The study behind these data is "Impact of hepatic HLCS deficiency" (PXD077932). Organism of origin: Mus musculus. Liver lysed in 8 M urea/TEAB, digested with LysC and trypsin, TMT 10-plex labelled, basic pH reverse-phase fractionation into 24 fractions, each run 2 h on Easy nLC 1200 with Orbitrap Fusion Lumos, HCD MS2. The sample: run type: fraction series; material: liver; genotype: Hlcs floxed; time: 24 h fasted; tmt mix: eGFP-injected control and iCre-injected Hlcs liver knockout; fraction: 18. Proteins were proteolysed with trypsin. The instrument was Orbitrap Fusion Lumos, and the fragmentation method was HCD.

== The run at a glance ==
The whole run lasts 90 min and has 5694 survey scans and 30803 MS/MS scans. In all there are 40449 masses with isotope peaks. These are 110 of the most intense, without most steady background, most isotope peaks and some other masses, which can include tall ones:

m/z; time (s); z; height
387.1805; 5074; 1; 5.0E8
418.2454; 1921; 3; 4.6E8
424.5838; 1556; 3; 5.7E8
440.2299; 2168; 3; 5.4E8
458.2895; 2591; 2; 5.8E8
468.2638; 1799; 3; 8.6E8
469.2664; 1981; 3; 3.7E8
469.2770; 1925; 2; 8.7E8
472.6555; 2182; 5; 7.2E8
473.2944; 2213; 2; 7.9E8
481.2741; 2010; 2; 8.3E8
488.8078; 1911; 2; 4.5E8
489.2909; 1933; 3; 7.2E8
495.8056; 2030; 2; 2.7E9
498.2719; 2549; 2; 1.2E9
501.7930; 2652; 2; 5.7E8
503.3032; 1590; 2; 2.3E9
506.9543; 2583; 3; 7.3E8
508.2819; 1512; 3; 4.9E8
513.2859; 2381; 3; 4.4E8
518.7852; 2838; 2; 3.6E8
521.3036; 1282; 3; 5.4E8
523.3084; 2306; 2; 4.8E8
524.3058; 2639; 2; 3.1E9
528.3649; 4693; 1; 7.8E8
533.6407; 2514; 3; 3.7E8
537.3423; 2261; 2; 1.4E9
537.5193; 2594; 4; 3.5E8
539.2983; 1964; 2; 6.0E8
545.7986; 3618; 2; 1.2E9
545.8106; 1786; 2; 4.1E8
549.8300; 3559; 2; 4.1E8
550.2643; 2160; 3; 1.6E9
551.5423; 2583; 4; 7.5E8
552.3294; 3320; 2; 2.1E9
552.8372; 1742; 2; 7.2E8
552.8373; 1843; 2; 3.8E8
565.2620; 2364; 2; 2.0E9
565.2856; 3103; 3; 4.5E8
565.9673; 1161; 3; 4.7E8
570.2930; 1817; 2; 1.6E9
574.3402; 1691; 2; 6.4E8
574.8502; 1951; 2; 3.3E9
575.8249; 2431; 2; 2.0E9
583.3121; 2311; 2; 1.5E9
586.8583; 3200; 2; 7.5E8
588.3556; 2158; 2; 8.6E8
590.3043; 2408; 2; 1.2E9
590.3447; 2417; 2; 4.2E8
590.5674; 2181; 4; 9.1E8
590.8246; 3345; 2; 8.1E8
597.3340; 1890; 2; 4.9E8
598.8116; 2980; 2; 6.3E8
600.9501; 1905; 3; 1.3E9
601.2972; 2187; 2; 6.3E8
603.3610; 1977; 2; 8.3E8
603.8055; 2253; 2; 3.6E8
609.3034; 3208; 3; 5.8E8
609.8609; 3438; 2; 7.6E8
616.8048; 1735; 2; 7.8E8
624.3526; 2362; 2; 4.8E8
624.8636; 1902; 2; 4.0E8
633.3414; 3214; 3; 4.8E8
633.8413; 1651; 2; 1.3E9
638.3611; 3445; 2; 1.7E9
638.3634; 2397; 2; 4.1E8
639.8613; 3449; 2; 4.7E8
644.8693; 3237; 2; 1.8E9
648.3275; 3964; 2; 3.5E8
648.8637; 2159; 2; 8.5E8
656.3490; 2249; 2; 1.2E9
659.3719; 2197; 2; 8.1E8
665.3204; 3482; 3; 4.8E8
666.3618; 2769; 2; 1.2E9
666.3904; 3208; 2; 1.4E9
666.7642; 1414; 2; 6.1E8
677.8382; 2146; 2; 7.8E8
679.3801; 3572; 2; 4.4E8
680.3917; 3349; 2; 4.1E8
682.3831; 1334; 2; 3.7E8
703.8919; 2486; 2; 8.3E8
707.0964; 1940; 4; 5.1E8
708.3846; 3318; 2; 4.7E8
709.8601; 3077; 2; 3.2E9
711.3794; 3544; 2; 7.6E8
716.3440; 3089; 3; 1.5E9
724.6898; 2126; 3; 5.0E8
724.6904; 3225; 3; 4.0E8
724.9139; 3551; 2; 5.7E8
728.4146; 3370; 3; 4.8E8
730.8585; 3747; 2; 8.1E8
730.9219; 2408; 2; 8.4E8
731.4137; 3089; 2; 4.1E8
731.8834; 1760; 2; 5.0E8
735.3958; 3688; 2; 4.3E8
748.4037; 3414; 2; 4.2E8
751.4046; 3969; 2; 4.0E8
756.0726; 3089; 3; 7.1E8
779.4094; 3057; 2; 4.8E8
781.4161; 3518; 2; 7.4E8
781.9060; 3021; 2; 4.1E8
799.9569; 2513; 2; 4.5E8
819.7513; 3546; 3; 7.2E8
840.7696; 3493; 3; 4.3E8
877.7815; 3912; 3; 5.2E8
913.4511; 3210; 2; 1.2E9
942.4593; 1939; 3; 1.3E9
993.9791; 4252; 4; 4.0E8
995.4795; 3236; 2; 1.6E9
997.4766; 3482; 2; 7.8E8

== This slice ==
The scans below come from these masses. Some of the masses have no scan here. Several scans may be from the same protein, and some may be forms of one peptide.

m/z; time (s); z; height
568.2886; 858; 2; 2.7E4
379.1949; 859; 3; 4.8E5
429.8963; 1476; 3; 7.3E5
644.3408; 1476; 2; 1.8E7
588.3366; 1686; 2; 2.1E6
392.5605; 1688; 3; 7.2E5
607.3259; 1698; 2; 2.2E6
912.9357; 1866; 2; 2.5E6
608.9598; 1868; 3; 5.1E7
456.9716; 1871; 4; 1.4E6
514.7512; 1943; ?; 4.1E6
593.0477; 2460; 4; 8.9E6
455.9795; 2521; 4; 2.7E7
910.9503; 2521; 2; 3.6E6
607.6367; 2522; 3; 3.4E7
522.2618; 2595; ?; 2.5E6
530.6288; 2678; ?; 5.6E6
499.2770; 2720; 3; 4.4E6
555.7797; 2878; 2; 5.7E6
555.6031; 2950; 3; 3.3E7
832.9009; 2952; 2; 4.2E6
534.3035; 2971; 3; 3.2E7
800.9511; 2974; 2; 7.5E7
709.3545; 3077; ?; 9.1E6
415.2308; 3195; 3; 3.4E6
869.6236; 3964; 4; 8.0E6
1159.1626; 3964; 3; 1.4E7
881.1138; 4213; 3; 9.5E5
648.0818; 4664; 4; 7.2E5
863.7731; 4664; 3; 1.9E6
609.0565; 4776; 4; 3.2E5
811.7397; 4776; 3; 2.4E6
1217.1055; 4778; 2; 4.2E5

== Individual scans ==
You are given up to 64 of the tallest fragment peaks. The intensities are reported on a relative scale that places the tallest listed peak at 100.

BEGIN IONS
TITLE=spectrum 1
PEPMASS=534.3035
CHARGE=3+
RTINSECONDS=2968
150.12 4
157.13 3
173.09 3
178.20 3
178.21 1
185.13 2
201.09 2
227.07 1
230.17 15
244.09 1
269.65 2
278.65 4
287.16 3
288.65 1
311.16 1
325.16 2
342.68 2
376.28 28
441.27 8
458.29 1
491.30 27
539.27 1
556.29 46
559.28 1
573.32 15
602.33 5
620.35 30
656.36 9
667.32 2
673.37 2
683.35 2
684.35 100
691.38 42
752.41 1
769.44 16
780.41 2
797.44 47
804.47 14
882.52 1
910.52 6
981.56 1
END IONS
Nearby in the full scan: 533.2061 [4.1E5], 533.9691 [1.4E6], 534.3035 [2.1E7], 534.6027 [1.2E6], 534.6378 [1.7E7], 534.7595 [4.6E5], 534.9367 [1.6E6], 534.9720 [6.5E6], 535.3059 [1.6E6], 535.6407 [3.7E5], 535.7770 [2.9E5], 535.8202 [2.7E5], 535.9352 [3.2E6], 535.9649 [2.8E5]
Candidates, best first:
* (+229.16)-PNDQILAEDK(+229.16), 99%
Peak assignments: b4 (684.35), b5 (797.44), b3 (556.29), y4 (691.38), y3 (620.35), y1 (376.28), y2 (491.30), a5 (769.44), cleaved tag (230.17), y5 (804.47), a4 (656.36), b2 (441.27), b6 (910.52), y3-H2O (602.33), int. AE-CO (173.09), int. LA-CO (157.13), int. AE (201.09), int. LA (185.13), y4-H2O (673.37), b5-NH3 (780.41), b4-NH3 (667.32), a6 (882.52), b3-NH3 (539.27), b7 (981.56), int. DQ (244.09)

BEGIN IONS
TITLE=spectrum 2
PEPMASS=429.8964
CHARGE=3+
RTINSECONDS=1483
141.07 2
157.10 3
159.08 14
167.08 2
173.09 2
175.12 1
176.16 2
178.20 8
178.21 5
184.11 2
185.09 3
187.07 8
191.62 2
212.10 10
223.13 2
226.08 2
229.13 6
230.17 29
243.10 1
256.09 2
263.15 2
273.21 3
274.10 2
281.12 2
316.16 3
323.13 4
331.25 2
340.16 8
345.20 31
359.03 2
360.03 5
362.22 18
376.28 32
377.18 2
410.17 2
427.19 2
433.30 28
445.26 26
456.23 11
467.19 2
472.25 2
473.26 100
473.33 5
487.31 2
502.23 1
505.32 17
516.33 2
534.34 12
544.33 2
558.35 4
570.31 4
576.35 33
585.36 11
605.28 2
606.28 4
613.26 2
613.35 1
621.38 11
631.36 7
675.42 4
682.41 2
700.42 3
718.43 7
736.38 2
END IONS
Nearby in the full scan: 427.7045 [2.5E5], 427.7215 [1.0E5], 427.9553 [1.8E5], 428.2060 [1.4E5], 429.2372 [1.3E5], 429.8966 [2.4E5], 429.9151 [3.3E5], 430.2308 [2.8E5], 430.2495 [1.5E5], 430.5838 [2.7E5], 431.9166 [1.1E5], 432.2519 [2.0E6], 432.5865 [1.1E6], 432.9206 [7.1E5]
Candidates, best first:
* DASPNQVAEK(+229.16), 99%
Peak assignments: y3 (576.35), y1 (376.28), cleaved tag (230.17), y2 (505.32), a2 (159.08), int. PNQ (340.16), b2 (187.07), y4 (675.42), y3-H2O (558.35), int. SPNQ (427.19), b3 (274.10), y2-H2O (487.31), b5-H2O (467.19), b6 (613.26), b3-H2O (256.09)

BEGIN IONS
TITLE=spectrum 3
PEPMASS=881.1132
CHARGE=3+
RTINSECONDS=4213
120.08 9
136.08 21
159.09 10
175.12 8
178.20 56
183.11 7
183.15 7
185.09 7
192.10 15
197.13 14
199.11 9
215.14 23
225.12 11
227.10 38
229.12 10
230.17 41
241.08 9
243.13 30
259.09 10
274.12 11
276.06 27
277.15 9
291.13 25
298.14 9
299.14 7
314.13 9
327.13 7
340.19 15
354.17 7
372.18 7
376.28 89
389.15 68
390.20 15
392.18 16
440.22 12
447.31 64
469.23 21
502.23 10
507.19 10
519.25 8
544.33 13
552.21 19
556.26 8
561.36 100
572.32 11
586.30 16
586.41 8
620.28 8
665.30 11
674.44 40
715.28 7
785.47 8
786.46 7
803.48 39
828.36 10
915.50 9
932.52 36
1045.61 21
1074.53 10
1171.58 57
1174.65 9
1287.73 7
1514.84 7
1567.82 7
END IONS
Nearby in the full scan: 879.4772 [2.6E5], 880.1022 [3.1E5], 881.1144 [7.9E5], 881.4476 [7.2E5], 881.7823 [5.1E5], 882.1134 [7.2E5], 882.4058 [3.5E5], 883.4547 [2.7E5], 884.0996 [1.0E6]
Candidates, best first:
* LC(+57.02)DLYYVNSPELELEELNAK(+229.16), 99%
Peak assignments: y3 (561.36), y1 (376.28), b3 (389.15), y2 (447.31), cleaved tag (230.17), y4 (674.44), y5 (803.48), int. PE (227.10), y6 (932.52), int. EL (243.13), int. C(+57.02)D (276.06), int. EL-CO (215.14), y7 (1045.61), int. PELE (469.23), immonium Y (136.08), int. C(+57.02)DLY (552.21), int. DLY (392.18), int. PEL (340.19), y3-NH3 (544.33), int. LYY (440.22), b5 (665.30), int. EL-H2O (225.12), b2 (274.12), int. DL (229.12), b4 (502.23), b6 (828.36), int. EE (259.09), int. EE-H2O (241.08), y6-NH3 (915.50), int. LY (277.15), y8 (1174.65), int. SPE (314.13), int. PE-CO (199.11), y5-H2O (785.47), int. ELE-H2O (354.17), y9 (1287.73), int. YY (327.13), int. ELE (372.18), int. NSP (299.14), int. SP (185.09), y5-NH3 (786.46)

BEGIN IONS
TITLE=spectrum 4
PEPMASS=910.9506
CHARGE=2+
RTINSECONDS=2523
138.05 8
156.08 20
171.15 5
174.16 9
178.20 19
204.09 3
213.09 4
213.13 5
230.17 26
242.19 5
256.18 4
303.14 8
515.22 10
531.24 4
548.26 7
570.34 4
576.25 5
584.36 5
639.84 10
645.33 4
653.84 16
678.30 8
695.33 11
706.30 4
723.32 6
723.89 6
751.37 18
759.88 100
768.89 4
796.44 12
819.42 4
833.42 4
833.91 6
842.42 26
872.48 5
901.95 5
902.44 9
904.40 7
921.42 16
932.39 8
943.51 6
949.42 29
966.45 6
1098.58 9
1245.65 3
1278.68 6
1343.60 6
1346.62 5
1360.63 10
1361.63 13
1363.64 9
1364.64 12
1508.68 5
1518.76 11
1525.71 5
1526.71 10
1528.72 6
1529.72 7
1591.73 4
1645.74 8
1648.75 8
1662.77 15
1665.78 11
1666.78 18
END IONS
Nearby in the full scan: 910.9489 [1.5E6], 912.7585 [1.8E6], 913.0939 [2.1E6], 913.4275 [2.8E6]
Candidates, best first:
* RTGC(+57.02)TFPEK(+229.16)PDFH, 99%
Peak assignments: b11(2+) (759.88), b8 (949.42), cleaved tag (230.17), y1 (156.08), b11-NH3(2+) (751.37), a8 (921.42), b9(2+) (653.84), int. PEK(+229.16)PD (796.44), a6 (695.33), b11 (1518.76), y4 (515.22), y7 (1098.58), precursor-NH3(2+) (902.44), y2 (303.14), b8-NH3 (932.39), a5 (548.26), int. PEK(+229.16)PDF (943.51), b6 (723.32), int. PEK(+229.16) (584.36), b5 (576.25), y5 (872.48), precursor-H2O(2+) (901.95), int. K(+229.16)PD (570.34), b12(2+) (833.42), int. PD (213.09), b9-NH3(2+) (645.33), b6-NH3 (706.30), y8 (1245.65)

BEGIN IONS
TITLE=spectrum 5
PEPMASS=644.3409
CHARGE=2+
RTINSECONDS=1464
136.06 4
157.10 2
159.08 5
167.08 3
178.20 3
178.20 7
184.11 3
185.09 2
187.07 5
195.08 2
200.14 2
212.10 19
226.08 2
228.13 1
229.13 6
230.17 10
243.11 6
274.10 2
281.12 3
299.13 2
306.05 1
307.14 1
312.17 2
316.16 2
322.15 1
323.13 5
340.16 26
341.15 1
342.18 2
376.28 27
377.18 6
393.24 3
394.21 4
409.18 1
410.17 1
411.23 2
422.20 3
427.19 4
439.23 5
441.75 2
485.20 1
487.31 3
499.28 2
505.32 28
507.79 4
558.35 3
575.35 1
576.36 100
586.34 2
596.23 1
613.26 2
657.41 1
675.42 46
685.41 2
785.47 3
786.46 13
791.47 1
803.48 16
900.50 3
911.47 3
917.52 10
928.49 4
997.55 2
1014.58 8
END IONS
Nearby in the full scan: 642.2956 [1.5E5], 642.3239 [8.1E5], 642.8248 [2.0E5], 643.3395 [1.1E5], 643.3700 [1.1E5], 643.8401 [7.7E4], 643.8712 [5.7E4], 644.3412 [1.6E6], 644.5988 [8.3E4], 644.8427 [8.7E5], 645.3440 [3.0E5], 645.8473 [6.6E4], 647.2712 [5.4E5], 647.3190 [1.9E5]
Same neutral mass as scan 2, in a different charge state and at about the same time. Shared peaks include that scan's b2, b3, b6, y1, y2, y3 and y4.
Candidates, best first:
* DASPNQVAEK(+229.16), 99%
Peak assignments: y3 (576.36), y4 (675.42), y2 (505.32), y1 (376.28), int. PNQ (340.16), int. PN (212.10), y5 (803.48), y5-NH3 (786.46), y6 (917.52), cleaved tag (230.17), y7 (1014.58), int. NQ (243.11), b2 (187.07), int. PNQV (439.23), a2 (159.08), y7(2+) (507.79), int. SPNQ (427.19), int. PN-CO (184.11), y2-H2O (487.31), y3-H2O (558.35), y6-NH3 (900.50), int. SPN-H2O (281.12), int. SP-H2O (167.08), y5-H2O(2+) (393.24), y5-H2O (785.47), int. NQV (342.18), int. SP-CO (157.10), b3 (274.10), y7-NH3 (997.55), b6 (613.26), int. SP (185.09), int. QV-CO (200.14), y7-NH3(2+) (499.28), int. SPN (299.13), b6-NH3 (596.23), b5 (485.20), y4-H2O (657.41), int. QV (228.13)

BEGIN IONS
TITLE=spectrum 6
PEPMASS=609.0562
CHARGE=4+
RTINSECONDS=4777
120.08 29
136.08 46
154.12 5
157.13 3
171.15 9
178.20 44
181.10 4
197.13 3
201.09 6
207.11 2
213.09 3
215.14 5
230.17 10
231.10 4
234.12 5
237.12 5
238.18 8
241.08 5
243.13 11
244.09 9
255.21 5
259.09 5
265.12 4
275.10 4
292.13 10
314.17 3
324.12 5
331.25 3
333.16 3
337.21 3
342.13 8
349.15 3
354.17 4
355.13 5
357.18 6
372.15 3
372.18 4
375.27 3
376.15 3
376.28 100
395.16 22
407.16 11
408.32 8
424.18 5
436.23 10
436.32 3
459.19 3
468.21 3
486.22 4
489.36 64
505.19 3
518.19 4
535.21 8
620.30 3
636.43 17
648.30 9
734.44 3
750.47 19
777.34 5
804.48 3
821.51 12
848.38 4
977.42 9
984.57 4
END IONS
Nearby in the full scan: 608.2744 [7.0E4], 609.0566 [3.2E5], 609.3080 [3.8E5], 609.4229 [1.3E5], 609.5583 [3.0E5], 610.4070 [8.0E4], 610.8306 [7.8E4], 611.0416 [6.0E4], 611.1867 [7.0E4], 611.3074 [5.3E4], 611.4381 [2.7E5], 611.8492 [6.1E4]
Candidates, best first:
* YQDQLEAEIEETYANFIK(+229.16), 99%
Peak assignments: y1 (376.28), y2 (489.36), immonium Y (136.08), immonium F (120.08), y4 (750.47), y3 (636.43), y5 (821.51), int. LE (243.13), b3 (407.16), b2 (292.13), cleaved tag (230.17), b8 (977.42), int. QD (244.09), b5 (648.30), b4 (535.21), int. EA (201.09), int. DQL (357.18), int. EE (259.09), int. EE-H2O (241.08), int. TY-CO (237.12), b6 (777.34), int. LE-CO (215.14), y6 (984.57), b7 (848.38), int. TY (265.12), int. ET (231.10), int. DQLE (486.22), b2-NH3 (275.10), int. EIE (372.18), b4-NH3 (518.19), int. EIE-H2O (354.17), int. LEA (314.17), a5 (620.30), int. QDQ (372.15), int. ANF (333.16), int. ET-H2O (213.09), int. YAN (349.15), y5-NH3 (804.48)

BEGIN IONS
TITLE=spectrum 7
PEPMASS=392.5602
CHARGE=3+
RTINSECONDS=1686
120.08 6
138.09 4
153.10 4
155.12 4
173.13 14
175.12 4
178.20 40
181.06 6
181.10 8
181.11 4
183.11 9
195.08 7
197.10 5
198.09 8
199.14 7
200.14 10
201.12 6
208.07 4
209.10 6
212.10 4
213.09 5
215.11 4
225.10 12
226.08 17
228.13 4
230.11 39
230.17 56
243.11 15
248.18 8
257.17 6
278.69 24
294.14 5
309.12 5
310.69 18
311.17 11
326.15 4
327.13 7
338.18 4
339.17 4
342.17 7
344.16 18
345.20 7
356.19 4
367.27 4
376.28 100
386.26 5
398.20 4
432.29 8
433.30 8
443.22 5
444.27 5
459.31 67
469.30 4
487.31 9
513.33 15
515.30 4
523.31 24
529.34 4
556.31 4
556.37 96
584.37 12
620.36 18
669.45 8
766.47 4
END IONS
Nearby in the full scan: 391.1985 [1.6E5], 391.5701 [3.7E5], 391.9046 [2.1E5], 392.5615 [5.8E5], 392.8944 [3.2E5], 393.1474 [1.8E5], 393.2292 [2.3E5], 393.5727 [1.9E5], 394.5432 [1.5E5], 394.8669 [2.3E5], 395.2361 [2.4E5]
Candidates, best first:
* VTQNLPM(+15.99)K(+229.16), 99%
Peak assignments: y1 (376.28), y3-CH4SO (556.37), y2-CH4SO (459.31), cleaved tag (230.17), y3-CH4SO(2+) (278.69), y2 (523.31), y3(2+) (310.69), int. TQN (344.16), y3 (620.36), a2 (173.13), b3-H2O (311.17), b2-H2O (183.11), y4-CH4SO (669.45), b2 (201.12), b4 (443.22), int. TQN-H2O (326.15), b5 (556.31), int. QNL (356.19)

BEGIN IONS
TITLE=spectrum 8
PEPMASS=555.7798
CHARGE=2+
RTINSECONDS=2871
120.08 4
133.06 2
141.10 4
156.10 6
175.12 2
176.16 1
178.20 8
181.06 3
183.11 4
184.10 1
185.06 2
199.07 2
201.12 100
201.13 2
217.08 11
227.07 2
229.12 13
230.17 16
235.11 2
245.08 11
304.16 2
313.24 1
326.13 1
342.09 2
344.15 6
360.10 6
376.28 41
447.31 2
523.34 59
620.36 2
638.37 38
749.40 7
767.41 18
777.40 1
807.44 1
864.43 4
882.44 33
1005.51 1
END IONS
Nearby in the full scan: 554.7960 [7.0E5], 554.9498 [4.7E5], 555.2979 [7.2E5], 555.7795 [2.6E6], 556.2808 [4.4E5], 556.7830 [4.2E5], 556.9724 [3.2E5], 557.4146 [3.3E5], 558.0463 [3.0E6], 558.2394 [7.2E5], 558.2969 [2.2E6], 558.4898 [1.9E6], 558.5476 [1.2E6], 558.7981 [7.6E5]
Candidates, best first:
* DIDEDFK(+229.16), 99%
Peak assignments: a2 (201.12), y2 (523.34), y1 (376.28), y3 (638.37), y5 (882.44), y4 (767.41), cleaved tag (230.17), b2 (229.12), int. DE-CO (217.08), int. DE (245.08), y4-H2O (749.40), int. DED (360.10), b3 (344.15), immonium F (120.08), y5-H2O (864.43), y3-H2O (620.36), int. DED-H2O (342.09), int. DE-H2O (227.07), b3-H2O (326.13)

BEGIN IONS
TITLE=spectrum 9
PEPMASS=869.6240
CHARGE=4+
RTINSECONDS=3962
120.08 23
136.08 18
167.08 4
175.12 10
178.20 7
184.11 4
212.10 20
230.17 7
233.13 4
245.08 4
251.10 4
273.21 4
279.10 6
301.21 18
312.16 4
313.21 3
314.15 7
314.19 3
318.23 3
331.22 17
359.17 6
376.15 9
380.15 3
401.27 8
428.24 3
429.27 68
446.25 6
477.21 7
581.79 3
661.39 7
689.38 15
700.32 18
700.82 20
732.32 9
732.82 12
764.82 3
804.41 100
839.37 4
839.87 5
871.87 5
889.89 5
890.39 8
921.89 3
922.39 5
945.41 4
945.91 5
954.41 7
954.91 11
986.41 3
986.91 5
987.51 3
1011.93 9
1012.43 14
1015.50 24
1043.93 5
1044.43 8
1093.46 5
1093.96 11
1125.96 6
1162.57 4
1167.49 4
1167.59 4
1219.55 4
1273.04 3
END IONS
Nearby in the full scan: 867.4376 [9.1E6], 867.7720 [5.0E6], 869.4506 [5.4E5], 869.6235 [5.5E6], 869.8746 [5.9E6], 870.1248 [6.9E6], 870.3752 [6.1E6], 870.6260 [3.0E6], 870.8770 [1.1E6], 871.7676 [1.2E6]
Candidates, best first:
* (+229.16)-AQPYDPNFYDETYDYGGFTM(+15.99)M(+15.99)FDDRR, 90%
Peak assignments: b5 (804.41), b2 (429.27), b7 (1015.50), immonium F (120.08), int. PN (212.10), immonium Y (136.08), b1 (301.21), y2 (331.22), b4 (689.38), y1 (175.12), int. PYD (376.15), a2 (401.27), a4 (661.39), cleaved tag (230.17), y3 (446.25), int. YD (279.10), int. PNF (359.17), a1 (273.21), int. PN-CO (184.11), int. DE (245.08), b8 (1162.57), int. YD-CO (251.10), int. TYD (380.15), a7 (987.51), y2-NH3 (314.19), y3-H2O (428.24), y2-H2O (313.21)

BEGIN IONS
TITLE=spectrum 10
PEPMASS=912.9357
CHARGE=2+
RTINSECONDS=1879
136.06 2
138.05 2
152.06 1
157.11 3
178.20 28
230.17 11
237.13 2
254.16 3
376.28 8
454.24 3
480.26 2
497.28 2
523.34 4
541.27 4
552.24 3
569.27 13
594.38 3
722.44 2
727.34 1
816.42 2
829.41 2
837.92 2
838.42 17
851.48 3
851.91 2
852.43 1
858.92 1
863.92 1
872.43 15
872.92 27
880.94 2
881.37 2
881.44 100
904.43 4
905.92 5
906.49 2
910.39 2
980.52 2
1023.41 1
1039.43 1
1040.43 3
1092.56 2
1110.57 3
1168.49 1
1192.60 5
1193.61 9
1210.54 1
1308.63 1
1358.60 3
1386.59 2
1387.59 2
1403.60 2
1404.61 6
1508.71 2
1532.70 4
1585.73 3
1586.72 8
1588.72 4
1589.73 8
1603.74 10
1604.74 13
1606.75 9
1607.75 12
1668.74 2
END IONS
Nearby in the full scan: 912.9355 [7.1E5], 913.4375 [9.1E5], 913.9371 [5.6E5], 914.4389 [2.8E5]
Candidates, best first:
* RPAEDM(+15.99)EEEQAFK(+229.16), 90%
Peak assignments: b5 (569.27), cleaved tag (230.17), y1 (376.28), y8-CH4SO (1192.60), y2 (523.34), a5 (541.27), y3 (594.38), b5-NH3 (552.24), b2 (254.16), b4 (454.24), y5 (851.48), y4 (722.44), precursor-CH4SO(2+) (880.94), b8-CH4SO (910.39), y6 (980.52), b2-NH3 (237.13), b9-CH4SO (1039.43)

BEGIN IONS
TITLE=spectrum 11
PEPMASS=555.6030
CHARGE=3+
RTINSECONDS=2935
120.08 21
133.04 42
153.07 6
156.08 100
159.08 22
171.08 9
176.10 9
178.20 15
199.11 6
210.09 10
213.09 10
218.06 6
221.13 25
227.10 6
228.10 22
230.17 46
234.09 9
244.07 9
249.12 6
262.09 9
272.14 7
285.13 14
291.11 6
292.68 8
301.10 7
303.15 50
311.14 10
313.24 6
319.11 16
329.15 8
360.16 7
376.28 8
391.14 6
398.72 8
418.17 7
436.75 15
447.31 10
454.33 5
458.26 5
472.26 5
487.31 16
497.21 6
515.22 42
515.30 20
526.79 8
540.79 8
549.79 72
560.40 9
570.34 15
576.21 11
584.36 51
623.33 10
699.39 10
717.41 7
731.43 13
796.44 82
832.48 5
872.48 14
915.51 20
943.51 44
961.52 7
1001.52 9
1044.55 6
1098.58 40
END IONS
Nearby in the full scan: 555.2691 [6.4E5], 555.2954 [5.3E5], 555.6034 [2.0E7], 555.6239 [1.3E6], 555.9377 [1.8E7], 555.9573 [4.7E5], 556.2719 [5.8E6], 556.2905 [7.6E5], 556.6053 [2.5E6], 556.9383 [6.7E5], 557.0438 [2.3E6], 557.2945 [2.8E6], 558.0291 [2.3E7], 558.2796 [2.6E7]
Relative to scan 4, the neutral mass is about 156.10 Da lighter. The peaks in common include that scan's y1, y2, y4, y5 and y7.
Candidates, best first:
* TGC(+57.02)TFPEK(+229.16)PDFH, 99%
Peak assignments: y1 (156.08), int. PEK(+229.16)PD (796.44), y7(2+) (549.79), int. PEK(+229.16) (584.36), y2 (303.15), cleaved tag (230.17), int. PEK(+229.16)PDF (943.51), y4 (515.22), immonium C(cam) (133.04), y7 (1098.58), b2 (159.08), immonium F (120.08), b3 (319.11), y5(2+) (436.75), int. K(+229.16)PD (570.34), y5 (872.48), y2-H2O (285.13), int. FPEK(+229.16) (731.43), int. EK(+229.16)PD (699.39), y8(2+) (623.33), y6 (1001.52), y7-H2O(2+) (540.79), y3 (418.17), int. PDF (360.16), int. K(+229.16)PDF (717.41), b3-H2O (301.10), a3 (291.11), y4-H2O (497.21)

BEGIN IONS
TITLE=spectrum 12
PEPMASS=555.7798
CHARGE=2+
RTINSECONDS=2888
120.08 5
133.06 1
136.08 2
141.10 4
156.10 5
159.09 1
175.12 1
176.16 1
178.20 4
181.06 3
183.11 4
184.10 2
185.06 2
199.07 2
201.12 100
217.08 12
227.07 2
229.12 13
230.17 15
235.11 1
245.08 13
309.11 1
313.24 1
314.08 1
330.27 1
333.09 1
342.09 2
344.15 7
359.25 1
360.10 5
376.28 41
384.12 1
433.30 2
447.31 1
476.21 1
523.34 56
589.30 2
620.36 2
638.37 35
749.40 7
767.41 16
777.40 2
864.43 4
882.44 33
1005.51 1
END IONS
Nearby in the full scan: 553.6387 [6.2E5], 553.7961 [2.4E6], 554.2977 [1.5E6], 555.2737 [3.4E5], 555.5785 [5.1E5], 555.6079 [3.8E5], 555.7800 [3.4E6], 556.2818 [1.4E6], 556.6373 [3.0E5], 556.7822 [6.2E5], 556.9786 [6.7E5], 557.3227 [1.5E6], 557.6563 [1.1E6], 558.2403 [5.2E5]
The same precursor as scan 8 and at about the same time. The peaks in common include scan 8's b2, b3, y1, y2, y3, y4 and y5.
Candidates, best first:
* DIDEDFK(+229.16), 99%
Peak assignments: a2 (201.12), y2 (523.34), y1 (376.28), y3 (638.37), y5 (882.44), y4 (767.41), cleaved tag (230.17), int. DE (245.08), b2 (229.12), int. DE-CO (217.08), y4-H2O (749.40), b3 (344.15), int. DED (360.10), immonium F (120.08), y5-H2O (864.43), y3-H2O (620.36), int. DED-H2O (342.09), int. DE-H2O (227.07), y1-NH3 (359.25)

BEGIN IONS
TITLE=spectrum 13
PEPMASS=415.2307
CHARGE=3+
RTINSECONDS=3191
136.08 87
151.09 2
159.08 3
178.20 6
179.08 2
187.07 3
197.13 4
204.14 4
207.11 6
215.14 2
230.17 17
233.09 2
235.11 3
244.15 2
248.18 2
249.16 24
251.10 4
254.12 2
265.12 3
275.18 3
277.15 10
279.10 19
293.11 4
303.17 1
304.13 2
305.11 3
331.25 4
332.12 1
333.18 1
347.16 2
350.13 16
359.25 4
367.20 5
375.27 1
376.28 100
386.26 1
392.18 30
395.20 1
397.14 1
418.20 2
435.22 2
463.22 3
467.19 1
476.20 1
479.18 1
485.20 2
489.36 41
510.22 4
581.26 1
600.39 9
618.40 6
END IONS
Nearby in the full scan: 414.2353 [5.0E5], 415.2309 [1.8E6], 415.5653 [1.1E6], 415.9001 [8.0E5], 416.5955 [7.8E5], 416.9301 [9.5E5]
Candidates, best first:
* LYDAYELK(+229.16), 99%
Peak assignments: y1 (376.28), immonium Y (136.08), y2 (489.36), b3 (392.18), a2 (249.16), int. YD (279.10), cleaved tag (230.17), int. YDA (350.13), b2 (277.15), y3-H2O (600.39), int. AY-CO (207.11), y3 (618.40), int. YE (293.11), int. YD-CO (251.10), y1-NH3 (359.25), int. AY (235.11), int. DA (187.07), int. DA-CO (159.08), int. YE-CO (265.12), b4 (463.22), a4 (435.22), int. DAYE (479.18)

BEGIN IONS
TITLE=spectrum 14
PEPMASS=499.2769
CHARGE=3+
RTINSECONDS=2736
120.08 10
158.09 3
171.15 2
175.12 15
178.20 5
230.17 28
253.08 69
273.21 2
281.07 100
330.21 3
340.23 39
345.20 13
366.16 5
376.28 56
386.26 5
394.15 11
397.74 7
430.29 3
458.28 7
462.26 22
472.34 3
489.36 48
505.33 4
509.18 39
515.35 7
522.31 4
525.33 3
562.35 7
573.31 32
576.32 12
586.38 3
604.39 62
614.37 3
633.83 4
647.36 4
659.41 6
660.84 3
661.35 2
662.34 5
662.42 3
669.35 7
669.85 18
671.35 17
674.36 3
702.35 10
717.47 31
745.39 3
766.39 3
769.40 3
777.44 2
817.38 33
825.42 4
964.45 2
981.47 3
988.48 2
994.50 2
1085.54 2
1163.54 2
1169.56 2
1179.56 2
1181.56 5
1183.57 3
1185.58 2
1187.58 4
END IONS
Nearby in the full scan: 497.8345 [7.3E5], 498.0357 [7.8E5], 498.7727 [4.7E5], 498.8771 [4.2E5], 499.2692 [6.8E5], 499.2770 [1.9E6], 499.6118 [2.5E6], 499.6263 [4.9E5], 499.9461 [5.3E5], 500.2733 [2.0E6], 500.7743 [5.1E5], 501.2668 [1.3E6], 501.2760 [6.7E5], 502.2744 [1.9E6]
Candidates, best first:
* (+229.16)-DIDEDFK(+229.16)R, 99%
Peak assignments: y3(2+) (340.23), b5 (817.38), b3 (573.31), cleaved tag (230.17), y5(2+) (462.26), y1 (175.12), b1 (345.20), y7(2+) (576.32), immonium F (120.08), b4 (702.35), y4(2+) (397.74), y2-NH3 (515.35), b2 (458.28), y3-NH3 (662.42), a4 (674.36), a2 (430.29), y1-NH3 (158.09), b7(2+) (661.35), b6 (964.45), y4-NH3 (777.44)

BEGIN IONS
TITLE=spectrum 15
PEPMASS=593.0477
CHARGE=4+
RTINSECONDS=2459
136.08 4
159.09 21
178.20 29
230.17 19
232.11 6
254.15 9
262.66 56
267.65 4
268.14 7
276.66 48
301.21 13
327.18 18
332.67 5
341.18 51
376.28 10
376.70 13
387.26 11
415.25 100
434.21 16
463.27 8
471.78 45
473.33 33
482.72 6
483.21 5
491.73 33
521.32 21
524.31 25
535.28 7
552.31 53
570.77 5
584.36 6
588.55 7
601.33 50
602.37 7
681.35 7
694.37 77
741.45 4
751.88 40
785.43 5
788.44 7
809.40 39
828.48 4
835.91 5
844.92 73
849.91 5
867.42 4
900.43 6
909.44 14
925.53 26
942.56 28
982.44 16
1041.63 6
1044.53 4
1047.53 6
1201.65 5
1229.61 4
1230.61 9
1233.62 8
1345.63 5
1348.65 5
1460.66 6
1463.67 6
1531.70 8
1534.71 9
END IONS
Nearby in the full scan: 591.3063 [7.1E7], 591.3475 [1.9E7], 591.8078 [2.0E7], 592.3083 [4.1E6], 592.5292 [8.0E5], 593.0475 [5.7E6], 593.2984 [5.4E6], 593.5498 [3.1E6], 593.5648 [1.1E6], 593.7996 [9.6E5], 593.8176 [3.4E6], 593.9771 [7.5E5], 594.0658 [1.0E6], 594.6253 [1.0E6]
Candidates, best first:
* (+229.16)-ANHEADDWC(+57.02)VPSREPK(+229.16), 99%
Peak assignments: b2 (415.25), y9(2+) (694.37), y12(2+) (844.92), b3 (552.31), b4(2+) (341.18), y8(2+) (601.33), b3(2+) (276.66), y6(2+) (471.78), y10(2+) (751.88), y11(2+) (809.40), b7(2+) (491.73), y2 (473.33), y6 (942.56), y6-NH3 (925.53), a3 (524.31), y7(2+) (521.32), immonium W (159.09), cleaved tag (230.17), b7 (982.44), b6(2+) (434.21), y13(2+) (909.44), b5(2+) (376.70), b1 (301.21), a2 (387.26), y1 (376.28), y6-NH3(2+) (463.27), b3-NH3 (535.28), y3 (602.37), b4 (681.35), b3-NH3(2+) (268.14), precursor-H2O(4+) (588.55), y13-H2O(2+) (900.43), b7-H2O(2+) (482.72), y3-H2O (584.36), y7 (1041.63), y12-H2O(2+) (835.91), b7-NH3(2+) (483.21), y8 (1201.65), b4-NH3(2+) (332.67), y5-NH3 (828.48), y4-NH3 (741.45), b6 (867.42), b3-H2O(2+) (267.65)

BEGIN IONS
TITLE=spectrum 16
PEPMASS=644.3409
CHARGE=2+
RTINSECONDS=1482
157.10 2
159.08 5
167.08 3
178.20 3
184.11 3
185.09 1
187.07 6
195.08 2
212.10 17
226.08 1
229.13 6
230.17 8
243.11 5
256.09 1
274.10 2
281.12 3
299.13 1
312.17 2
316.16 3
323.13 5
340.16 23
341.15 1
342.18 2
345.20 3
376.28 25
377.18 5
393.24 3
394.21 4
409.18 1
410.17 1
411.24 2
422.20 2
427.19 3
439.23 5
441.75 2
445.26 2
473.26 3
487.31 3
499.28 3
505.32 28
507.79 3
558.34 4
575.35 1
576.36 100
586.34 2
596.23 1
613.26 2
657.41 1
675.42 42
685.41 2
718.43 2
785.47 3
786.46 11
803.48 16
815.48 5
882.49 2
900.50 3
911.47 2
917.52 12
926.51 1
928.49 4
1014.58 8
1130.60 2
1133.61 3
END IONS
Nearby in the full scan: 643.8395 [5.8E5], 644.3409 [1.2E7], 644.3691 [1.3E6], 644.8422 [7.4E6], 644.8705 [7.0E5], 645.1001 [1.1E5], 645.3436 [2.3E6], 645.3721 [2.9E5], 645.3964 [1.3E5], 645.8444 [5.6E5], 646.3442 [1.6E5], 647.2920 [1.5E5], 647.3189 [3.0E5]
The same precursor as scan 5 and at about the same time. Recurring here: scan 5's y1, y2, y3, y4, y5, y6, y7 and y7(2+).
Candidates, best first:
* DASPNQVAEK(+229.16), 99%
Peak assignments: y3 (576.36), y4 (675.42), y2 (505.32), y1 (376.28), int. PNQ (340.16), int. PN (212.10), y5 (803.48), y6 (917.52), y5-NH3 (786.46), cleaved tag (230.17), y7 (1014.58), b2 (187.07), int. NQ (243.11), a2 (159.08), int. PNQV (439.23), y3-H2O (558.34), y2-H2O (487.31), int. PN-CO (184.11), int. SPN-H2O (281.12), y6-NH3 (900.50), int. SPNQ (427.19), int. SP-H2O (167.08), y7(2+) (507.79), y5-H2O (785.47), y5-H2O(2+) (393.24), y7-NH3(2+) (499.28), int. SP-CO (157.10), b3 (274.10), b6 (613.26), int. NQV (342.18), int. SP (185.09), b3-H2O (256.09), b6-NH3 (596.23), y4-H2O (657.41), int. SPN (299.13)

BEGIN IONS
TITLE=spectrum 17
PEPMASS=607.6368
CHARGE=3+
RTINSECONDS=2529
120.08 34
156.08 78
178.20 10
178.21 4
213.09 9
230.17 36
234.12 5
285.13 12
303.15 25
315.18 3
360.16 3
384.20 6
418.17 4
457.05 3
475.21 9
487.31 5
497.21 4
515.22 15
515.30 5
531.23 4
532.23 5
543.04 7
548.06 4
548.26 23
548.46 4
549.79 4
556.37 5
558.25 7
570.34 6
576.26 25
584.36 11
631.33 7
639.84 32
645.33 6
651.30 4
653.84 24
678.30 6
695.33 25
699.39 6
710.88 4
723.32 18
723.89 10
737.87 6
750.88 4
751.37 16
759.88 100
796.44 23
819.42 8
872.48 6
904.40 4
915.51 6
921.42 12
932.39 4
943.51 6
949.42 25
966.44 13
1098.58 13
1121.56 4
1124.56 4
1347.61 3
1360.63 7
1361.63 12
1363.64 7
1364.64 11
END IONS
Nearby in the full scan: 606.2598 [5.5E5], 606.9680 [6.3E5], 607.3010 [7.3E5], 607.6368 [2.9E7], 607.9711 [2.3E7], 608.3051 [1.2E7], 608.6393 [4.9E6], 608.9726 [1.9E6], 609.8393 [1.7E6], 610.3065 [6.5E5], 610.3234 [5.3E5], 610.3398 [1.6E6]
The same neutral mass as scan 4, in a different charge state and at about the same time. Recurring here: scan 4's b8, b9(2+), b11(2+), y1, y2, y4, y5 and y7.
Candidates, best first:
* RTGC(+57.02)TFPEK(+229.16)PDFH, 99%
Peak assignments: b11(2+) (759.88), y1 (156.08), cleaved tag (230.17), immonium F (120.08), y2 (303.15), b5 (576.26), b8 (949.42), a6 (695.33), b9(2+) (653.84), a5 (548.26), int. PEK(+229.16)PD (796.44), b6 (723.32), b11-NH3(2+) (751.37), y4 (515.22), y7 (1098.58), a8 (921.42), y2-H2O (285.13), int. PEK(+229.16) (584.36), int. PD (213.09), b4 (475.21), b5-H2O (558.25), int. EK(+229.16)PD (699.39), int. PEK(+229.16)PDF (943.51), int. K(+229.16)PD (570.34), y5 (872.48), b9-NH3(2+) (645.33), int. EK(+229.16) (487.31), y4-H2O (497.21), b8-NH3 (932.39), b11-H2O(2+) (750.88), y3 (418.17), y7(2+) (549.79), int. PDF (360.16), b3 (315.18)

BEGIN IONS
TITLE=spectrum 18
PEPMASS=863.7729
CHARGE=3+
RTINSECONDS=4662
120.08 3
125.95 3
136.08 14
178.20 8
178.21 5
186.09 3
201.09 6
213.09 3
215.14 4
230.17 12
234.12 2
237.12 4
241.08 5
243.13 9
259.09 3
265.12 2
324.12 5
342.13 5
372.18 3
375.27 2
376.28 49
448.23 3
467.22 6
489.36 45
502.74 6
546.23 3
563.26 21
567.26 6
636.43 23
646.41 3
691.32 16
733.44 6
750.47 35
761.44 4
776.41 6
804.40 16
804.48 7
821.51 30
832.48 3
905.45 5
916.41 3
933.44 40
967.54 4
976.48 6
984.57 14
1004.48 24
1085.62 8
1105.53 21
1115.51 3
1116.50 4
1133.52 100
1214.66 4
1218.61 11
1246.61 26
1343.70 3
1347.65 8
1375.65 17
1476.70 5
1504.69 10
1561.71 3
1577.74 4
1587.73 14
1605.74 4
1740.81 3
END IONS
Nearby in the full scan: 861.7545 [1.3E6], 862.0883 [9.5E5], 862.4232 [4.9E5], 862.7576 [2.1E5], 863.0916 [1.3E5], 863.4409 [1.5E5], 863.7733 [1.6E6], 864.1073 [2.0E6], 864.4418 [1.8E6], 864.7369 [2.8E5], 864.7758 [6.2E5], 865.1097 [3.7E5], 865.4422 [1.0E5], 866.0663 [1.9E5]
Against scan 6, this peptide measures about 156.10 Da heavier. The peaks in common include scan 6's y1, y2, y3, y4, y5 and y6. Shifted by that mass: that scan's b2 to 448.23 (b3 here), b3 to 563.26 (b4 here), b4 to 691.32 (b5 here), b5 to 804.40 (b6 here), b6 to 933.44 (b7 here).
Candidates, best first:
* RYQDQLEAEIEETYANFIK(+229.16), 99%
Peak assignments: b9 (1133.52), y1 (376.28), y2 (489.36), b7 (933.44), y4 (750.47), y5 (821.51), b10 (1246.61), b8 (1004.48), y3 (636.43), b4 (563.26), a9 (1105.53), b11 (1375.65), b5 (691.32), b6 (804.40), b13-H2O (1587.73), y6 (984.57), immonium Y (136.08), cleaved tag (230.17), a10 (1218.61), b12 (1504.69), int. LE (243.13), a11 (1347.65), y7 (1085.62), y5-NH3 (804.48), b9(2+) (567.26), y4-NH3 (733.44), b8(2+) (502.74), a8 (976.48), b7(2+) (467.22), a6 (776.41), int. EA (201.09), a7 (905.45), a12 (1476.70), int. EE-H2O (241.08), b9-NH3 (1116.50), y8 (1214.66), int. TY-CO (237.12), b13 (1605.74), a13 (1577.74), int. LE-CO (215.14), y6-NH3 (967.54), int. EE (259.09), immonium F (120.08), y9 (1343.70), b7-NH3 (916.41), b9-H2O (1115.51), int. EIE (372.18), int. AN (186.09), b4-NH3 (546.23), b3 (448.23), int. TY (265.12)

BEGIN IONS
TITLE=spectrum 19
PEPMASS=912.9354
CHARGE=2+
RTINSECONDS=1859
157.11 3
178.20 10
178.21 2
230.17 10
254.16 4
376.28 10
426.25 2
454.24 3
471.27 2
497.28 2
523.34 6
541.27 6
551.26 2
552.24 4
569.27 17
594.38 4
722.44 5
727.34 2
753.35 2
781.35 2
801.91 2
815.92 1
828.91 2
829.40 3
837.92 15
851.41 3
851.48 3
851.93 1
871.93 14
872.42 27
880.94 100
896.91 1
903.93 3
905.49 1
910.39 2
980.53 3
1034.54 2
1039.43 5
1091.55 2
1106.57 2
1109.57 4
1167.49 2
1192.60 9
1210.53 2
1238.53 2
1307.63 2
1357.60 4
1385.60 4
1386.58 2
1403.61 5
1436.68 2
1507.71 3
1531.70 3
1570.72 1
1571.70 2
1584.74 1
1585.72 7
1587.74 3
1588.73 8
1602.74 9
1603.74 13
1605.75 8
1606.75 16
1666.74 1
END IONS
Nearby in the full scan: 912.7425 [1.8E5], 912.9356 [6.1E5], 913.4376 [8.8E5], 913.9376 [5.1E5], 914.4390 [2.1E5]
The same precursor as scan 10 and at about the same time. The peaks in common include scan 10's b4, b5, y1, y2, y3, y4, y5 and y6.
Candidates, best first:
* RPAEDM(+15.99)EEEQAFK(+229.16), 99%
Peak assignments: precursor-CH4SO(2+) (880.94), b5 (569.27), y1 (376.28), cleaved tag (230.17), y8-CH4SO (1192.60), y2 (523.34), a5 (541.27), b9-CH4SO (1039.43), y4 (722.44), y3 (594.38), b5-NH3 (552.24), b12-CH4SO (1385.60), y7 (1109.57), b2 (254.16), y6 (980.53), b4 (454.24), precursor-H2O(2+) (903.93), y11-CH4SO (1507.71), y5 (851.48), y11 (1571.70), b7-CH4SO (781.35), y9-CH4SO (1307.63), b8-CH4SO (910.39), b11-CH4SO (1238.53), y7-H2O (1091.55), b10-CH4SO (1167.49), a4 (426.25), b5-H2O (551.26), y10-CH4SO (1436.68)

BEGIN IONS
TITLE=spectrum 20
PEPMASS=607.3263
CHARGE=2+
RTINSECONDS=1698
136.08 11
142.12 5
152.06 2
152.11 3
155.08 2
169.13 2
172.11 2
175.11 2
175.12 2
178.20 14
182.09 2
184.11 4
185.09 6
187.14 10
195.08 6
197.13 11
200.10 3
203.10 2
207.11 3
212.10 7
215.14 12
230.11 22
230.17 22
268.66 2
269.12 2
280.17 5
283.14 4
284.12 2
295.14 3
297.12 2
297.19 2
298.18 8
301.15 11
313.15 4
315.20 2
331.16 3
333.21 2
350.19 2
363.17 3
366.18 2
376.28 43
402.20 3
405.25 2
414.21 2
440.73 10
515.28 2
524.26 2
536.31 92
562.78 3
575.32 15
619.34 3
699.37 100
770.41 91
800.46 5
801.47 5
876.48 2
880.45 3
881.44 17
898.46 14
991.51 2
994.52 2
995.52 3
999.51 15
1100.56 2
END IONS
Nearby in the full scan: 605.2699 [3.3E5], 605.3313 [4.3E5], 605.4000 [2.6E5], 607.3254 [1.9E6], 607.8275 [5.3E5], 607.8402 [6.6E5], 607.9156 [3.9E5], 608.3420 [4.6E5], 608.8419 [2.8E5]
Candidates, best first:
* LTTQAYC(+57.02)K(+229.16), 99%
Peak assignments: y3 (699.37), y2 (536.31), y4 (770.41), y1 (376.28), cleaved tag (230.17), int. TQ (230.11), y5-NH3 (881.44), y6 (999.51), y5 (898.46), b2 (215.14), b2-H2O (197.13), int. TQA (301.15), immonium Y (136.08), a2 (187.14), b3-H2O (298.18), int. TQ-H2O (212.10), int. TT-H2O (185.09), int. TTQ-H2O (313.15), int. TQA-H2O (283.14), int. QA (200.10), int. TTQ (331.16), int. TTQA (402.20), int. QAY (363.17), b5 (515.28), int. TT-CO (175.11), y7 (1100.56), int. TT (203.10), int. QA-CO (172.11)

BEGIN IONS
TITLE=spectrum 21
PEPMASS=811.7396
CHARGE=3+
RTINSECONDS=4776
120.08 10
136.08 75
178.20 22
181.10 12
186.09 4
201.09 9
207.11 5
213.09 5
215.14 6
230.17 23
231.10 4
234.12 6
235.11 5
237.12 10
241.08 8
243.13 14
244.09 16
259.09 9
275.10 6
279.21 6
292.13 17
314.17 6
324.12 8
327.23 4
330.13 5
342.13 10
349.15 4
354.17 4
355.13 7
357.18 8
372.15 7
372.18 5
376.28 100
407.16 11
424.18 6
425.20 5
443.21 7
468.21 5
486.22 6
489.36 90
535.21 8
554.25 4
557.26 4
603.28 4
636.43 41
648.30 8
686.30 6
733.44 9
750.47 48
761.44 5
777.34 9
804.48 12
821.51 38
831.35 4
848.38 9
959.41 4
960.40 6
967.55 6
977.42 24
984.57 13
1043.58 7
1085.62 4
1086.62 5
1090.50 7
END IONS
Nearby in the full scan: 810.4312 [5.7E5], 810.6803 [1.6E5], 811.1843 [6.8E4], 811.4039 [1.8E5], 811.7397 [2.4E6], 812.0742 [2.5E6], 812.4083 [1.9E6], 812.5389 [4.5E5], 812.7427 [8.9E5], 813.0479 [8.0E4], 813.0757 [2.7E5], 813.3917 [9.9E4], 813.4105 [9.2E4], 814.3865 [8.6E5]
Same neutral mass as scan 6, at another charge and at about the same time. The peaks in common include that scan's b7, b8, y1, y2, y3, y4, y5 and y6.
Candidates, best first:
* YQDQLEAEIEETYANFIK(+229.16), 99%
Peak assignments: y1 (376.28), y2 (489.36), immonium Y (136.08), y4 (750.47), y3 (636.43), y5 (821.51), b8 (977.42), cleaved tag (230.17), b2 (292.13), int. QD (244.09), int. LE (243.13), y6 (984.57), y5-NH3 (804.48), b3 (407.16), immonium F (120.08), int. EE (259.09), b6 (777.34), y4-NH3 (733.44), int. EA (201.09), b7 (848.38), int. EE-H2O (241.08), int. DQL (357.18), b5 (648.30), b4 (535.21), int. QDQ (372.15), b9 (1090.50), int. LEAE (443.21), int. LEA (314.17), b2-NH3 (275.10), y6-NH3 (967.55), int. DQLE (486.22), int. LE-CO (215.14), int. EAE (330.13), int. YA-CO (207.11), int. ET-H2O (213.09), int. EIE (372.18), y7 iso1 (1086.62), int. YA (235.11), int. EIE-H2O (354.17), b7-NH3 (831.35), int. AN (186.09), int. ET (231.10), b8-H2O (959.41), y7 (1085.62), int. YAN (349.15)

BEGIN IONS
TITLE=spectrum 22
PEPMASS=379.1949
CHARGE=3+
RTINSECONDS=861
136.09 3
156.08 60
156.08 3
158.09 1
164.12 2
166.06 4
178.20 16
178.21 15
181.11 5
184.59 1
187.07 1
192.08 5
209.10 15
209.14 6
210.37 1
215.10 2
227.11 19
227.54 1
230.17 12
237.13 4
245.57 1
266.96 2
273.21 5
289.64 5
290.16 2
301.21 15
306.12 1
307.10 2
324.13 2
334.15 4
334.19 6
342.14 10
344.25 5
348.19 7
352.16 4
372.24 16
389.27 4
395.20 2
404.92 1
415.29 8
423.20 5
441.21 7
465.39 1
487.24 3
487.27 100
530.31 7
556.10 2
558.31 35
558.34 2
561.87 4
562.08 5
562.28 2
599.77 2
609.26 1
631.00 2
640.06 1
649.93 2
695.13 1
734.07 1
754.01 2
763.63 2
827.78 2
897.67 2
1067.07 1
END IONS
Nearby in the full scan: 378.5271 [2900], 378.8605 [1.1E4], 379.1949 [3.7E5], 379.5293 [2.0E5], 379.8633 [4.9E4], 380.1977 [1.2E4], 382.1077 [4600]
Candidates, best first:
* (+229.16)-AADAHVDAH, 99%
Peak assignments: b3 (487.27), y1 (156.08), b4 (558.31), y2 (227.11), b2 (372.24), b1 (301.21), y2-H2O (209.10), cleaved tag (230.17), y3 (342.14), b5(2+) (348.19), a4 (530.31), y4 (441.21), int. HV-CO (209.14), y4-H2O (423.20), a1 (273.21), y5(2+) (289.64), a2 (344.25), int. HVD (352.16), int. HV (237.13), y3-H2O (324.13), int. VD (215.10), int. AD (187.07)

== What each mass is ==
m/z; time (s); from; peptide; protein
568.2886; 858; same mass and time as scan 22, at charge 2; (+229.16)-AADAHVDAH; Adk
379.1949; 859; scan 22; (+229.16)-AADAHVDAH; Adk
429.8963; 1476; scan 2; DASPNQVAEK(+229.16); Emc8
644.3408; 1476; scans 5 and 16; DASPNQVAEK(+229.16); Emc8
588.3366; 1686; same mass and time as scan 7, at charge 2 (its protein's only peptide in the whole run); VTQNLPM(+15.99)K(+229.16); Hnrnpul2 (rests on one peptide)
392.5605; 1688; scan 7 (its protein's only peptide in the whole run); VTQNLPM(+15.99)K(+229.16); Hnrnpul2 (rests on one peptide)
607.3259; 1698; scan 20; LTTQAYC(+57.02)K(+229.16); Emc8
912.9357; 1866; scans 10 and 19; RPAEDM(+15.99)EEEQAFK(+229.16); Hnrnpk
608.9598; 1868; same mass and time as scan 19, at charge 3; RPAEDM(+15.99)EEEQAFK(+229.16); Hnrnpk
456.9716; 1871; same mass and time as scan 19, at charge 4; RPAEDM(+15.99)EEEQAFK(+229.16); Hnrnpk
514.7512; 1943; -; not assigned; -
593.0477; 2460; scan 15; (+229.16)-ANHEADDWC(+57.02)VPSREPK(+229.16); Pdk1
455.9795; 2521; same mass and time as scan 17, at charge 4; RTGC(+57.02)TFPEK(+229.16)PDFH; Adk
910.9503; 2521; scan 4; RTGC(+57.02)TFPEK(+229.16)PDFH; Adk
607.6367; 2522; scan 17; RTGC(+57.02)TFPEK(+229.16)PDFH; Adk
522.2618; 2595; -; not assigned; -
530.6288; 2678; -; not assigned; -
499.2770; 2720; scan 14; (+229.16)-DIDEDFK(+229.16)R; Atl2
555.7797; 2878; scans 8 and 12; DIDEDFK(+229.16); Atl2
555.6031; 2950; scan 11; TGC(+57.02)TFPEK(+229.16)PDFH; Adk
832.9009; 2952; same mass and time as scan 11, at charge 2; TGC(+57.02)TFPEK(+229.16)PDFH; Adk
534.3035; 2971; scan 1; (+229.16)-PNDQILAEDK(+229.16); Adk
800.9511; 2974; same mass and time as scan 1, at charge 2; (+229.16)-PNDQILAEDK(+229.16); Adk
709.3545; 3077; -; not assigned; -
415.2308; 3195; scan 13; LYDAYELK(+229.16); Anxa5
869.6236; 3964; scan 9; (+229.16)-AQPYDPNFYDETYDYGGFTM(+15.99)M(+15.99)FDDRR; Hnrnpk
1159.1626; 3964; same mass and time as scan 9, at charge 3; (+229.16)-AQPYDPNFYDETYDYGGFTM(+15.99)M(+15.99)FDDRR; Hnrnpk
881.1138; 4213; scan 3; LC(+57.02)DLYYVNSPELELEELNAK(+229.16); Pdk1
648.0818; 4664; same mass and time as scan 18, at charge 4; RYQDQLEAEIEETYANFIK(+229.16); Atl2
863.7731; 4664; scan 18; RYQDQLEAEIEETYANFIK(+229.16); Atl2
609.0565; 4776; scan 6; YQDQLEAEIEETYANFIK(+229.16); Atl2
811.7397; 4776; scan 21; YQDQLEAEIEETYANFIK(+229.16); Atl2
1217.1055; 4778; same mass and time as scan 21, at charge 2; YQDQLEAEIEETYANFIK(+229.16); Atl2

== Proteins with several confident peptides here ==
- Scans 1, 4, 11, 17 and 22: 4 peptides of Adenosine kinase (Adk, P55264). These scans cover residues 51-60, 119-127 and 349-361 of its 361 residues.
- Scans 2, 5, 16 and 20: 2 peptides of ER membrane protein complex subunit 8 (Emc8, O70378). These scans cover residues 6-13 and 98-107 of its 207 residues.
- Scans 3 and 15: 2 peptides of [Pyruvate dehydrogenase (acetyl-transferring)] kinase isozyme 1, mitochondrial (Pdk1, Q8BFP9). These scans cover residues 237-256 and 411-426 of its 434 residues.
- Scans 6, 8, 12, 14, 18 and 21: 4 peptides of Atlastin-2 (Atl2, Q6PA06). These scans cover residues 315-322 and 443-461 of its 583 residues.
- Scans 9, 10 and 19: 2 peptides of Heterogeneous nuclear ribonucleoprotein K (Hnrnpk, P61979). These scans cover residues 22-34 and 222-247 of its 463 residues.